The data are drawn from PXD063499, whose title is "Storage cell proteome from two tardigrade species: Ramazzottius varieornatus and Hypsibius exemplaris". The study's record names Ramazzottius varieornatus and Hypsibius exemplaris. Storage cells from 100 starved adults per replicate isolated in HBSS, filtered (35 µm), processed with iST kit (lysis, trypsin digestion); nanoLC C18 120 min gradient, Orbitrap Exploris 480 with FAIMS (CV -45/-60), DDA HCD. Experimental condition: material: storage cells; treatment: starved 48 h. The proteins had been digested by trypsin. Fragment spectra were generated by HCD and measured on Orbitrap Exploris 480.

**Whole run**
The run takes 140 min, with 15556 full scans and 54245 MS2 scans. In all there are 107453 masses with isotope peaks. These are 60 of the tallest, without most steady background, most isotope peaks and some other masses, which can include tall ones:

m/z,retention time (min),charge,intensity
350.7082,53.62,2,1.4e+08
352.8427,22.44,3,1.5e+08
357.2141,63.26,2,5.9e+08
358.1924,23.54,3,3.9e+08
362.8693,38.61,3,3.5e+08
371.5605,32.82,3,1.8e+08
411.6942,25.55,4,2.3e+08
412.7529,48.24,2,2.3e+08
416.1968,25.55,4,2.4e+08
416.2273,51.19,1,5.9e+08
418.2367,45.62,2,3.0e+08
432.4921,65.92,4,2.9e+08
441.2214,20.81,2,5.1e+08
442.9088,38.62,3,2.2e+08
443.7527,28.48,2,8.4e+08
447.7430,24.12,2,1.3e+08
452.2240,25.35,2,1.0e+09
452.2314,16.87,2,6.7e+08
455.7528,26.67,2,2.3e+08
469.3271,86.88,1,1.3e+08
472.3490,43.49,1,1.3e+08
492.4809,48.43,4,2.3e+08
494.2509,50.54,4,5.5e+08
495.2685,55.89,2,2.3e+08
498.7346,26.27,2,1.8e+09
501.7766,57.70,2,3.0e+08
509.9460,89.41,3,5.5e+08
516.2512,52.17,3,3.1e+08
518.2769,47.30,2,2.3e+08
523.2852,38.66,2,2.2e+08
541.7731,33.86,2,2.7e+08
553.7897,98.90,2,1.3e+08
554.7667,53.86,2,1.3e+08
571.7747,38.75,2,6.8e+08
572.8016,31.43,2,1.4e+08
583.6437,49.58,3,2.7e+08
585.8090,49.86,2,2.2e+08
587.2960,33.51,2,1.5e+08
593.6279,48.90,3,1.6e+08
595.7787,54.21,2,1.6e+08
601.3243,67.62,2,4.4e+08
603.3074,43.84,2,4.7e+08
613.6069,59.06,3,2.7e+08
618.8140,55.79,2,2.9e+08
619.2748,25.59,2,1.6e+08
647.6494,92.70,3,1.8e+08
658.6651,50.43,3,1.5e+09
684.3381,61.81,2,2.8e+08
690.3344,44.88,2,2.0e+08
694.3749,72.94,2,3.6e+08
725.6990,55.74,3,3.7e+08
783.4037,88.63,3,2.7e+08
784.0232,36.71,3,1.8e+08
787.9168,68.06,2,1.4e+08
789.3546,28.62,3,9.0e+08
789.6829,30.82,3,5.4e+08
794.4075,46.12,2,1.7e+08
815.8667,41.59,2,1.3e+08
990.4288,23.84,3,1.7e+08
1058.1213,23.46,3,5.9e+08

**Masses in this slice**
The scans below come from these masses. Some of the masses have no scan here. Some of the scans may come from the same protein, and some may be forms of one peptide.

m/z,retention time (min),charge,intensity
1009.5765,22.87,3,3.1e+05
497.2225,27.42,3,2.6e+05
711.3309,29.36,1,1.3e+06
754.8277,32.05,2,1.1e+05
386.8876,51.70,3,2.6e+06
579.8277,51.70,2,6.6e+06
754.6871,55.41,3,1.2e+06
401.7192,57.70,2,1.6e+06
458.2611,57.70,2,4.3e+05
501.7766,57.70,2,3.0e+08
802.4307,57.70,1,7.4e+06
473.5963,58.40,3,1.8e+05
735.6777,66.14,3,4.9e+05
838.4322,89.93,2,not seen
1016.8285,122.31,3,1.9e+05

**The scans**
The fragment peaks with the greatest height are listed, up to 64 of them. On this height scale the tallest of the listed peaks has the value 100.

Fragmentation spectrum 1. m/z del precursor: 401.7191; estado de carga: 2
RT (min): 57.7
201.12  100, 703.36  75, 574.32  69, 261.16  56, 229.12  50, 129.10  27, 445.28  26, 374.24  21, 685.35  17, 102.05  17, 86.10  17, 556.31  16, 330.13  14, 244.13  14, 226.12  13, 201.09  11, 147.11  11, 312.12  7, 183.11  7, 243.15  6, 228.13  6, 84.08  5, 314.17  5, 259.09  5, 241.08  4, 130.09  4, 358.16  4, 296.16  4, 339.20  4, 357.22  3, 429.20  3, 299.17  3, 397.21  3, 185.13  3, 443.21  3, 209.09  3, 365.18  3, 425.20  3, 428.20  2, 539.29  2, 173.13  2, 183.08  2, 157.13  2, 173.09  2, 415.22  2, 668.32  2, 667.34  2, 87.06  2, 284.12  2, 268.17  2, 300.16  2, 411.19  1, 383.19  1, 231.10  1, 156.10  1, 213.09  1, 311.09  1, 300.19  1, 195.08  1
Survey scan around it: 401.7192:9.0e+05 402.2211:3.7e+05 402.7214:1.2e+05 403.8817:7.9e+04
Rank 1: VEEALNK
Match confidence: near certain
From: Vitellogenin (RvY_01073-1, A0A1D1UL42)
Peaks accounted for:
| m/z | ion |
|---|---|
| 84.08 | imm(K-NH3) |
| 86.10 | imm(L/I) |
| 87.06 | imm(N) |
| 102.05 | imm(E) |
| 129.10 | y1-H2O |
| 130.09 | y1-NH3 |
| 147.11 | y1 |
| 157.13 | int(AL-CO) |
| 173.09 | int(EA-CO) |
| 183.08 | int(EA-H2O) |
| 185.13 | int(AL) |
| 201.09 | int(EA) |
| 201.12 | a2 |
| 228.13 | int(LN) |
| 229.12 | b2 |
| 231.10 | int(EE-CO) |
| 241.08 | int(EE-H2O) |
| 243.15 | y2-H2O |
| 244.13 | y2-NH3 |
| 259.09 | int(EE) |
| 261.16 | y2 |
| 296.16 | int(EAL-H2O) |
| 299.17 | int(ALN) |
| 312.12 | int(EEA-H2O) |
| 314.17 | int(EAL) |
| 330.13 | int(EEA) |
| 357.22 | y3-NH3 |
| 358.16 | b3 |
| 374.24 | y3 |
| 411.19 | b4-H2O |
| 429.20 | b4 |
| 443.21 | int(EEAL) |
| 445.28 | y4 |
| 556.31 | y5-H2O |
| 574.32 | y5 |
| 685.35 | y6-H2O |
| 703.36 | y6 |

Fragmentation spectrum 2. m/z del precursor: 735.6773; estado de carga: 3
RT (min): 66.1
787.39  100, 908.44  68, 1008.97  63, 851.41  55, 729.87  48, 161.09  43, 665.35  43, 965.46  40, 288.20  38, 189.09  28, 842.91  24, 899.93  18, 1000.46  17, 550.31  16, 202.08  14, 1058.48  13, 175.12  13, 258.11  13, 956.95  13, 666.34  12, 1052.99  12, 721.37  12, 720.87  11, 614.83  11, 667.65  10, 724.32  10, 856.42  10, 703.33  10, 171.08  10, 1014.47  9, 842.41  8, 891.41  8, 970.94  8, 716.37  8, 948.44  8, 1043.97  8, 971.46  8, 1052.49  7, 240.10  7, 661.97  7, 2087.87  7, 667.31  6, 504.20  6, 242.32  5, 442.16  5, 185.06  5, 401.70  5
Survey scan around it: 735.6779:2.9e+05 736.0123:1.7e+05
Rank 1: TSSNNQDETENLRCPVELR
Match confidence: near certain
From: Vitellogenin (RvY_01073-1, A0A1D1UL42)
Peaks accounted for:
| m/z | ion |
|---|---|
| 161.09 | a2 |
| 171.08 | b2-H2O |
| 175.12 | y1 |
| 189.09 | b2 |
| 202.08 | int(SN) |
| 258.11 | b3-H2O |
| 288.20 | y2 |
| 504.20 | b5 |
| 550.31 | y9++ |
| 614.83 | y10++ |
| 665.35 | y11++ |
| 716.37 | y6 |
| 720.87 | y12-H2O++ |
| 721.37 | y12-H2O++ M+1 |
| 729.87 | y12++ |
| 787.39 | y13++ |
| 842.41 | y14-H2O++ |
| 842.91 | y14-NH3++ |
| 851.41 | y14++ |
| 899.93 | y15-NH3++ |
| 908.44 | y15++ |
| 956.95 | y16-NH3++ |
| 965.46 | y16++ |
| 1000.46 | y17-NH3++ |
| 1008.97 | y17++ |
| 1043.97 | y18-NH3++ |
| 1052.49 | y18++ |
| 1052.99 | y18++ M+1 |

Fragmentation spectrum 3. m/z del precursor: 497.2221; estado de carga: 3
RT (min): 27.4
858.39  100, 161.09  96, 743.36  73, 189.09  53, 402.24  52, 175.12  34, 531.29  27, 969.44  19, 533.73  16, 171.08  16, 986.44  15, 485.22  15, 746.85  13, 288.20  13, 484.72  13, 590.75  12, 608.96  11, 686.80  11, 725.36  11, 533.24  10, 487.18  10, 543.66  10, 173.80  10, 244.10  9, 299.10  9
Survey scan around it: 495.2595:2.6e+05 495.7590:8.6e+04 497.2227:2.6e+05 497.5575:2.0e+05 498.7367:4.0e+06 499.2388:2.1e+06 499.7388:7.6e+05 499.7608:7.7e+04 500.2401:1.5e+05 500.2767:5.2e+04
Relative to scan 2, this peptide measures about 715.37 Da lighter. Shared peaks include scan 2's b2, y1 and y2.
Rank 1: TSSNNQDET[-18.0106]ENLR
Match confidence: toss-up
Alternatives: TSSNNQDE[-18.0106]TENLR (long shot)
From: Vitellogenin (RvY_01073-1, A0A1D1UL42)
Peaks accounted for under the best match:
| m/z | ion |
|---|---|
| 161.09 | a2 |
| 171.08 | b2-H2O |
| 175.12 | y1 |
| 189.09 | b2 |
| 288.20 | y2 |
| 402.24 | y3 |
| 484.72 | y8-H2O++ |
| 485.22 | y8-NH3++ |
| 487.18 | b5-NH3 |
| 531.29 | y4 |
| 725.36 | y6-H2O |
| 743.36 | y6 |
| 858.39 | y7 |
| 969.44 | y8-NH3 |
| 986.44 | y8 |

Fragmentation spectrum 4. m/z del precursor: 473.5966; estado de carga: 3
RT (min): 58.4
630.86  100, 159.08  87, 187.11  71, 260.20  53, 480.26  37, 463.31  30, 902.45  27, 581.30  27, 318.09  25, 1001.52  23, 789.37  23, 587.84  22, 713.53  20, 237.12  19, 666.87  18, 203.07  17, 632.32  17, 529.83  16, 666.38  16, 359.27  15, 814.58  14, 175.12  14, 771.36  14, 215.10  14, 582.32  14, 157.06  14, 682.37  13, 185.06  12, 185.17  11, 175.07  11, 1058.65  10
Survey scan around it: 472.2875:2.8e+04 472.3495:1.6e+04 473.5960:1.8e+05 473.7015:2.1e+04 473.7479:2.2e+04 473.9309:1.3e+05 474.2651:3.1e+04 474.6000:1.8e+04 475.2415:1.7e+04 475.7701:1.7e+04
Rank 1: SASDDETKILVIK
Match confidence: near certain
From: Vitellogenin (RvY_01073-1, A0A1D1UL42)
Peaks accounted for:
| m/z | ion |
|---|---|
| 159.08 | b2 |
| 175.07 | int(SD-CO) |
| 185.06 | int(SD-H2O) |
| 203.07 | int(SD) |
| 260.20 | y2 |
| 318.09 | int(SDD) |
| 359.27 | y3 |
| 463.31 | y8-H2O++ |
| 529.83 | y9++ |
| 630.86 | y11++ |
| 666.38 | y12++ |
| 666.87 | y12++ M+1 |
| 713.53 | y6 |
| 814.58 | y7 |
| 1058.65 | y9 |

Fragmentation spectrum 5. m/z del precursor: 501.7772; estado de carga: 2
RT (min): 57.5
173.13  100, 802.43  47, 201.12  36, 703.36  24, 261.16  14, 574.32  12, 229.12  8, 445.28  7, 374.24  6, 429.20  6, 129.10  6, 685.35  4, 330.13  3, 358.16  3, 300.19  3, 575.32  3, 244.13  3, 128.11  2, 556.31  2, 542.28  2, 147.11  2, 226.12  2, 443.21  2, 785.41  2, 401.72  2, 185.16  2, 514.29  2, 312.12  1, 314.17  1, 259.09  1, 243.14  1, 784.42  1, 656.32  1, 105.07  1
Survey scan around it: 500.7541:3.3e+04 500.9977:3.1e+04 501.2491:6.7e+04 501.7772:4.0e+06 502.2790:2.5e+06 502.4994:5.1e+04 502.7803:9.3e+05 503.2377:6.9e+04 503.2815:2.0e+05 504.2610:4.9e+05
Relative to scan 1, this peptide measures about 200.12 Da heavier. The two peak together, so the shorter may have broken off the longer in the ion source. Shared peaks include scan 1's y1, y2, y3, y4, y5 and y6.
Rank 1: SIVEEALNK
Match confidence: near certain
From: Vitellogenin (RvY_01073-1, A0A1D1UL42)
Peaks accounted for:
| m/z | ion |
|---|---|
| 129.10 | y1-H2O |
| 147.11 | y1 |
| 173.13 | a2 |
| 201.12 | b2 |
| 229.12 | int(VE) |
| 243.14 | y2-H2O |
| 244.13 | y2-NH3 |
| 259.09 | int(EE) |
| 261.16 | y2 |
| 300.19 | b3 |
| 312.12 | int(EEA-H2O) |
| 314.17 | int(EAL) |
| 330.13 | int(EEA) |
| 358.16 | int(VEE) |
| 374.24 | y3 |
| 401.72 | y7++ |
| 429.20 | int(VEEA) |
| 443.21 | int(EEAL) |
| 445.28 | y4 |
| 556.31 | y5-H2O |
| 574.32 | y5 |
| 685.35 | y6-H2O |
| 703.36 | y6 |
| 784.42 | y7-H2O |
| 785.41 | y7-NH3 |
| 802.43 | y7 |

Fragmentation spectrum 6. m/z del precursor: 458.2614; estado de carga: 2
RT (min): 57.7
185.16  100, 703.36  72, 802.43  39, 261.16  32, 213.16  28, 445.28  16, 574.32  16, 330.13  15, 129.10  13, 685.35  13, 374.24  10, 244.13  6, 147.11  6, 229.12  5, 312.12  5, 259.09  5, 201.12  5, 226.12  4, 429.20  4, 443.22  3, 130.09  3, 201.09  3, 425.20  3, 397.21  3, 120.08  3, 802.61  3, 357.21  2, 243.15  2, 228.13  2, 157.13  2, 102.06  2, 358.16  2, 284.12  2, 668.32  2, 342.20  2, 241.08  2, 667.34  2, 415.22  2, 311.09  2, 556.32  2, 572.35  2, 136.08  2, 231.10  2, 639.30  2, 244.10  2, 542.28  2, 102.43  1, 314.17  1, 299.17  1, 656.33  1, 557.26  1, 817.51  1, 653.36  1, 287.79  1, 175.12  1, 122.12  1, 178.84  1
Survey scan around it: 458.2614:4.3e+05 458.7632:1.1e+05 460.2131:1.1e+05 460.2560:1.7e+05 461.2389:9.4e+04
Against scan 5, the neutral mass is about 87.03 Da lighter. The two peak together, so the shorter may have broken off the longer in the ion source. Shared peaks include that scan's y1, y2, y3, y4, y5, y6 and y7. Moved by the same mass: that scan's b3 to 213.16 (b2 here).
Rank 1: IVEEALNK
Match confidence: near certain
From: Vitellogenin (RvY_01073-1, A0A1D1UL42)
Peaks accounted for:
| m/z | ion |
|---|---|
| 102.06 | imm(E) |
| 129.10 | y1-H2O |
| 130.09 | y1-NH3 |
| 147.11 | y1 |
| 185.16 | a2 |
| 201.09 | int(EA) |
| 201.12 | int(VE-CO) |
| 213.16 | b2 |
| 228.13 | int(LN) |
| 229.12 | int(VE) |
| 231.10 | int(EE-CO) |
| 241.08 | int(EE-H2O) |
| 243.15 | y2-H2O |
| 244.13 | y2-NH3 |
| 259.09 | int(EE) |
| 261.16 | y2 |
| 299.17 | int(ALN) |
| 312.12 | int(EEA-H2O) |
| 314.17 | int(EAL) |
| 330.13 | int(EEA) |
| 342.20 | b3 |
| 357.21 | y3-NH3 |
| 358.16 | int(VEE) |
| 374.24 | y3 |
| 429.20 | int(VEEA) |
| 443.22 | int(EEAL) |
| 445.28 | y4 |
| 574.32 | y5 |
| 685.35 | y6-H2O |
| 703.36 | y6 |
| 802.43 | y7 |

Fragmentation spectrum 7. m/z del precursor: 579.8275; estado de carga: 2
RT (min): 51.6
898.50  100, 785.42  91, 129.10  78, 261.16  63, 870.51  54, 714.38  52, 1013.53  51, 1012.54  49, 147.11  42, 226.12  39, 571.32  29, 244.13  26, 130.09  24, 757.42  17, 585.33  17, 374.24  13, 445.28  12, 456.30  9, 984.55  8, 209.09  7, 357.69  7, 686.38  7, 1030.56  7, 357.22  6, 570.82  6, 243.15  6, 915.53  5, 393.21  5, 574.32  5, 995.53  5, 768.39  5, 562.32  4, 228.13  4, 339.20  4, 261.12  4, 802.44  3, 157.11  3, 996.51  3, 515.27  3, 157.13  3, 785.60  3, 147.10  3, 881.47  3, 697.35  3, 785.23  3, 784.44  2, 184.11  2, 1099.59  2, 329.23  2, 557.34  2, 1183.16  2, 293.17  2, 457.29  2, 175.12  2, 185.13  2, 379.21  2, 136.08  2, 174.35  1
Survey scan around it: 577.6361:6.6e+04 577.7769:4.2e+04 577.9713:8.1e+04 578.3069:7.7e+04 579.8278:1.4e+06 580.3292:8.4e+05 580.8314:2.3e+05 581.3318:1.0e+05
Compared with scan 5, the neutral mass is about 156.10 Da heavier. The peaks in common include scan 5's y1, y2, y3, y4, y5 and y7. Moved by the same mass: that scan's b3 to 456.30 (b4 here).
Rank 1: RSIVEEALNK
Match confidence: near certain
From: Vitellogenin (RvY_01073-1, A0A1D1UL42)
Peaks accounted for:
| m/z | ion |
|---|---|
| 129.10 | y1-H2O |
| 130.09 | y1-NH3 |
| 147.11 | y1 |
| 157.13 | int(AL-CO) |
| 185.13 | int(AL) |
| 228.13 | int(LN) |
| 243.15 | y2-H2O |
| 244.13 | y2-NH3 |
| 261.16 | y2 |
| 293.17 | b5++ |
| 329.23 | a3 |
| 357.69 | b6++ |
| 374.24 | y3 |
| 393.21 | b7++ |
| 445.28 | y4 |
| 456.30 | b4 |
| 557.34 | a5 |
| 570.82 | parent-H2O++ |
| 571.32 | parent-NH3++ |
| 574.32 | y5 |
| 585.33 | b5 |
| 686.38 | a6 |
| 697.35 | b6-NH3 |
| 714.38 | b6 |
| 757.42 | a7 |
| 768.39 | b7-NH3 |
| 785.42 | b7 |
| 802.44 | y7 |
| 870.51 | a8 |
| 881.47 | b8-NH3 |
| 898.50 | b8 |
| 984.55 | a9 |
| 995.53 | b9-NH3 |
| 1012.54 | b9 |

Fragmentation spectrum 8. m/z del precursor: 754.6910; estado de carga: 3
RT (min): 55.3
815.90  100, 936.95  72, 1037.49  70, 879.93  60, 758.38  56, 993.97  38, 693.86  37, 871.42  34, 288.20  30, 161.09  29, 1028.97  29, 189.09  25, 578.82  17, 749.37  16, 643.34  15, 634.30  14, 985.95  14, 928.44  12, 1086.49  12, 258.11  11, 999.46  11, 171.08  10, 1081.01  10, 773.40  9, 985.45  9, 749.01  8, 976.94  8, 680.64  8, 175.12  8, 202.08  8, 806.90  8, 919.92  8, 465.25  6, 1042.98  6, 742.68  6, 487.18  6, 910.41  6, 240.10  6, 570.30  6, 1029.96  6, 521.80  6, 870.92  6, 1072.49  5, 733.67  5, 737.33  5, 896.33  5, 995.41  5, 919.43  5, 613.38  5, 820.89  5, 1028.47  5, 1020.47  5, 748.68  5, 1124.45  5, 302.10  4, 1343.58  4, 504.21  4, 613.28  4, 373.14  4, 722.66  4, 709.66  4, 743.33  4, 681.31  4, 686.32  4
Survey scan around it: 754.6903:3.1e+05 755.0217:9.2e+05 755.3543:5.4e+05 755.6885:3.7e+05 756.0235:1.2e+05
Against scan 2, this peptide measures about 57.04 Da heavier. Shared peaks include that scan's b2, b5, y1 and y2. Shifted by that mass, divided by the ion's charge: scan 2's y6 to 773.40, y10++ to 643.34, y11++ to 693.86, y12++ to 758.38, y13++ to 815.90.
Rank 1: TSSNNQDETENLRC[+57.0215]PVELR
Match confidence: very likely
From: Vitellogenin (RvY_01073-1, A0A1D1UL42)
Peaks accounted for:
| m/z | ion |
|---|---|
| 161.09 | a2 |
| 171.08 | b2-H2O |
| 175.12 | y1 |
| 189.09 | b2 |
| 202.08 | int(SN) |
| 258.11 | b3-H2O |
| 288.20 | y2 |
| 373.14 | b4-NH3 |
| 465.25 | y7++ |
| 487.18 | b5-NH3 |
| 504.21 | b5 |
| 521.80 | y8++ |
| 570.30 | y9-NH3++ |
| 578.82 | y9++ |
| 643.34 | y10++ |
| 693.86 | y11++ |
| 748.68 | parent-H2O+++ |
| 749.01 | parent-NH3+++ |
| 758.38 | y12++ |
| 773.40 | y6 |
| 806.90 | y13-H2O++ |
| 815.90 | y13++ |
| 870.92 | y14-H2O++ |
| 871.42 | y14-NH3++ |
| 879.93 | y14++ |
| 928.44 | y15-NH3++ |
| 936.95 | y15++ |
| 985.45 | y16-NH3++ |
| 985.95 | y16-NH3++ M+1 |
| 993.97 | y16++ |
| 1028.97 | y17-NH3++ |
| 1037.49 | y17++ |
| 1072.49 | y18-NH3++ |

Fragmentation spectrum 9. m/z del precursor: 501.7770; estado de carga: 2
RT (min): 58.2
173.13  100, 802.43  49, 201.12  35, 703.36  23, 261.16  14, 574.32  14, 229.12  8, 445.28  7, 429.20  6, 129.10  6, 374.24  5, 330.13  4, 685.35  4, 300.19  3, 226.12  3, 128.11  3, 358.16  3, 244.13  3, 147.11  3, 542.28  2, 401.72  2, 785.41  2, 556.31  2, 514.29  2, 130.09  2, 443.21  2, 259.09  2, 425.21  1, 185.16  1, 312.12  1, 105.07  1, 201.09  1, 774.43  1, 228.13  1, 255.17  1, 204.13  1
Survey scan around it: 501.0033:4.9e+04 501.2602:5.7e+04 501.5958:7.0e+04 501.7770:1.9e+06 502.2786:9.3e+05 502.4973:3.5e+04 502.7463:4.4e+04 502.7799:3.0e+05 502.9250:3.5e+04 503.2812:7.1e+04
The same precursor as scan 5. The peaks in common include scan 5's y1, y2, y3, y4, y5, y6, y7 and y7++.
Rank 1: SIVEEALNK
Match confidence: near certain
From: Vitellogenin (RvY_01073-1, A0A1D1UL42)
Peaks accounted for:
| m/z | ion |
|---|---|
| 129.10 | y1-H2O |
| 130.09 | y1-NH3 |
| 147.11 | y1 |
| 173.13 | a2 |
| 201.09 | int(EA) |
| 201.12 | b2 |
| 228.13 | int(LN) |
| 229.12 | int(VE) |
| 244.13 | y2-NH3 |
| 259.09 | int(EE) |
| 261.16 | y2 |
| 300.19 | b3 |
| 312.12 | int(EEA-H2O) |
| 330.13 | int(EEA) |
| 374.24 | y3 |
| 401.72 | y7++ |
| 429.20 | int(VEEA) |
| 443.21 | int(EEAL) |
| 445.28 | y4 |
| 556.31 | y5-H2O |
| 574.32 | y5 |
| 685.35 | y6-H2O |
| 703.36 | y6 |
| 785.41 | y7-NH3 |
| 802.43 | y7 |

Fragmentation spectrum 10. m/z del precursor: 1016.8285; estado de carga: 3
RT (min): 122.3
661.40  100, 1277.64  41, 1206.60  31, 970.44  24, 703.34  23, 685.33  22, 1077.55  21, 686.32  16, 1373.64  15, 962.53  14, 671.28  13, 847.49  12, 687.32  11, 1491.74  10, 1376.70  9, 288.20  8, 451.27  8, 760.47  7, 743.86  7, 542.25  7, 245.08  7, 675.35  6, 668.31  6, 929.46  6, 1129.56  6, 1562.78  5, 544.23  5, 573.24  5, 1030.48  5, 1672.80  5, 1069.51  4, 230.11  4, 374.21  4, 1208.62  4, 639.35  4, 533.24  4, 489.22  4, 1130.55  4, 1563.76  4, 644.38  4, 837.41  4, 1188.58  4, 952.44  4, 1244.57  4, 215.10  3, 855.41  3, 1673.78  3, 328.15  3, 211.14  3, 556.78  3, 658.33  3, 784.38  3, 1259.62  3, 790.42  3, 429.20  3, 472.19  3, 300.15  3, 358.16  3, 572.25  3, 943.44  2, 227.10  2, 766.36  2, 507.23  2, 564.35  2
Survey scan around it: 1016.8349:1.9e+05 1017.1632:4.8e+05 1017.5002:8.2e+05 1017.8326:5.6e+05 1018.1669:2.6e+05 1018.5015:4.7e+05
Rank 1: TIGNM[+15.9949]GLPETVDELADVAEDDSVPLYIR
Match confidence: near certain
From: Vitellogenin (RvY_01073-1, A0A1D1UL42)
Peaks accounted for:
| m/z | ion |
|---|---|
| 211.14 | int(LP) |
| 215.10 | int(VD) |
| 227.10 | int(PE) |
| 245.08 | int(DE) |
| 288.20 | y2 |
| 300.15 | int(LAD) |
| 328.15 | int(PET) |
| 358.16 | int(DEL) |
| 374.21 | int(PLY) |
| 429.20 | int(DELA) |
| 451.27 | y3 |
| 533.24 | b5 |
| 542.25 | int(PETVD) |
| 564.35 | y4 |
| 572.25 | b6-H2O |
| 573.24 | b6-NH3 |
| 639.35 | b7-CH4SO |
| 644.38 | y5-NH3 |
| 661.40 | y5 |
| 671.28 | int(PETVDE) |
| 675.35 | a7 |
| 685.33 | b7-H2O |
| 686.32 | b7-NH3 |
| 703.34 | b7 |
| 760.47 | y6 |
| 847.49 | y7 |
| 929.46 | b9 |
| 962.53 | y8 |
| 1030.48 | b10 |
| 1077.55 | y9 |
| 1129.56 | b11 |
| 1188.58 | y10-H2O |
| 1206.60 | y10 |
| 1244.57 | b12 |
| 1259.62 | y11-H2O |
| 1277.64 | y11 |
| 1373.64 | b13 |
| 1376.70 | y12 |
| 1491.74 | y13 |
| 1562.78 | y14 |
| 1672.80 | b16 |

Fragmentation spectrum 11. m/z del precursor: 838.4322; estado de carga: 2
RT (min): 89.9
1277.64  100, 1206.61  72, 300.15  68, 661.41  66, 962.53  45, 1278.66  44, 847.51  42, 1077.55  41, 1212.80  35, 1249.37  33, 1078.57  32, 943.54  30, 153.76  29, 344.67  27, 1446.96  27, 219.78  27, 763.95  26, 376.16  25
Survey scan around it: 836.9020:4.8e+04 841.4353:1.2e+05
Against scan 10, the neutral mass is about 1372.61 Da lighter. Shared peaks include scan 10's y5, y7, y8, y9, y10 and y11.
Rank 1: LADVAEDDSVPLYIR
Match confidence: near certain
From: Vitellogenin (RvY_01073-1, A0A1D1UL42)
Peaks accounted for:
| m/z | ion |
|---|---|
| 300.15 | b3 |
| 661.41 | y5 |
| 847.51 | y7 |
| 962.53 | y8 |
| 1077.55 | y9 |
| 1206.61 | y10 |
| 1277.64 | y11 |

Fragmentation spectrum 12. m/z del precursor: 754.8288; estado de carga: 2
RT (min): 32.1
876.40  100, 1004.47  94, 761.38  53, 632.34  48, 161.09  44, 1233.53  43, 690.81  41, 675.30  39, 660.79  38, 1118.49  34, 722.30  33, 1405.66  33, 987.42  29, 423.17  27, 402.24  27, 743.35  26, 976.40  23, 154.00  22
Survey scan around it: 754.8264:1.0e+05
Rank 1: TSSN[+0.9840]NQDETENLR
Match confidence: very likely
From: Vitellogenin (RvY_01073-1, A0A1D1UL42)
Peaks accounted for:
| m/z | ion |
|---|---|
| 161.09 | a2 |
| 402.24 | y3 |
| 632.34 | y5 |
| 660.79 | y11++ |
| 761.38 | y6 |
| 876.40 | y7 |
| 1004.47 | y8 |
| 1118.49 | y9 |
| 1233.53 | y10 |

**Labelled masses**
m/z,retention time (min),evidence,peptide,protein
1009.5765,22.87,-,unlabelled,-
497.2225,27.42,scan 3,TSSNNQDET[-18.0106]ENLR (site uncertain),Vitellogenin (A0A1D1UL42)
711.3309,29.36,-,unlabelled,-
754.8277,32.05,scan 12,TSSN[+0.9840]NQDETENLR,Vitellogenin (A0A1D1UL42)
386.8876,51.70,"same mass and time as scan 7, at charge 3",RSIVEEALNK,Vitellogenin (A0A1D1UL42)
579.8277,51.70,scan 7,RSIVEEALNK,Vitellogenin (A0A1D1UL42)
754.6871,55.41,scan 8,TSSNNQDETENLRC[+57.0215]PVELR,Vitellogenin (A0A1D1UL42)
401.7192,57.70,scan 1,VEEALNK,Vitellogenin (A0A1D1UL42)
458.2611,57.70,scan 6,IVEEALNK,Vitellogenin (A0A1D1UL42)
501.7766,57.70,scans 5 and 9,SIVEEALNK,Vitellogenin (A0A1D1UL42)
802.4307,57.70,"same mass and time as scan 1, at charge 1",VEEALNK,Vitellogenin (A0A1D1UL42)
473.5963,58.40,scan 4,SASDDETKILVIK,Vitellogenin (A0A1D1UL42)
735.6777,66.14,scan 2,TSSNNQDETENLRCPVELR,Vitellogenin (A0A1D1UL42)
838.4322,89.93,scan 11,LADVAEDDSVPLYIR,Vitellogenin (A0A1D1UL42)
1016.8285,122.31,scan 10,TIGNM[+15.9949]GLPETVDELADVAEDDSVPLYIR,Vitellogenin (A0A1D1UL42)

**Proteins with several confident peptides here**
- Scans 1, 2, 3, 4, 5, 6, 7, 8, 9, 10, 11 and 12: 9 peptides of Vitellogenin (RvY_01073-1, A0A1D1UL42). These scans cover residues 596-624 and 627-667 of its 1785 residues.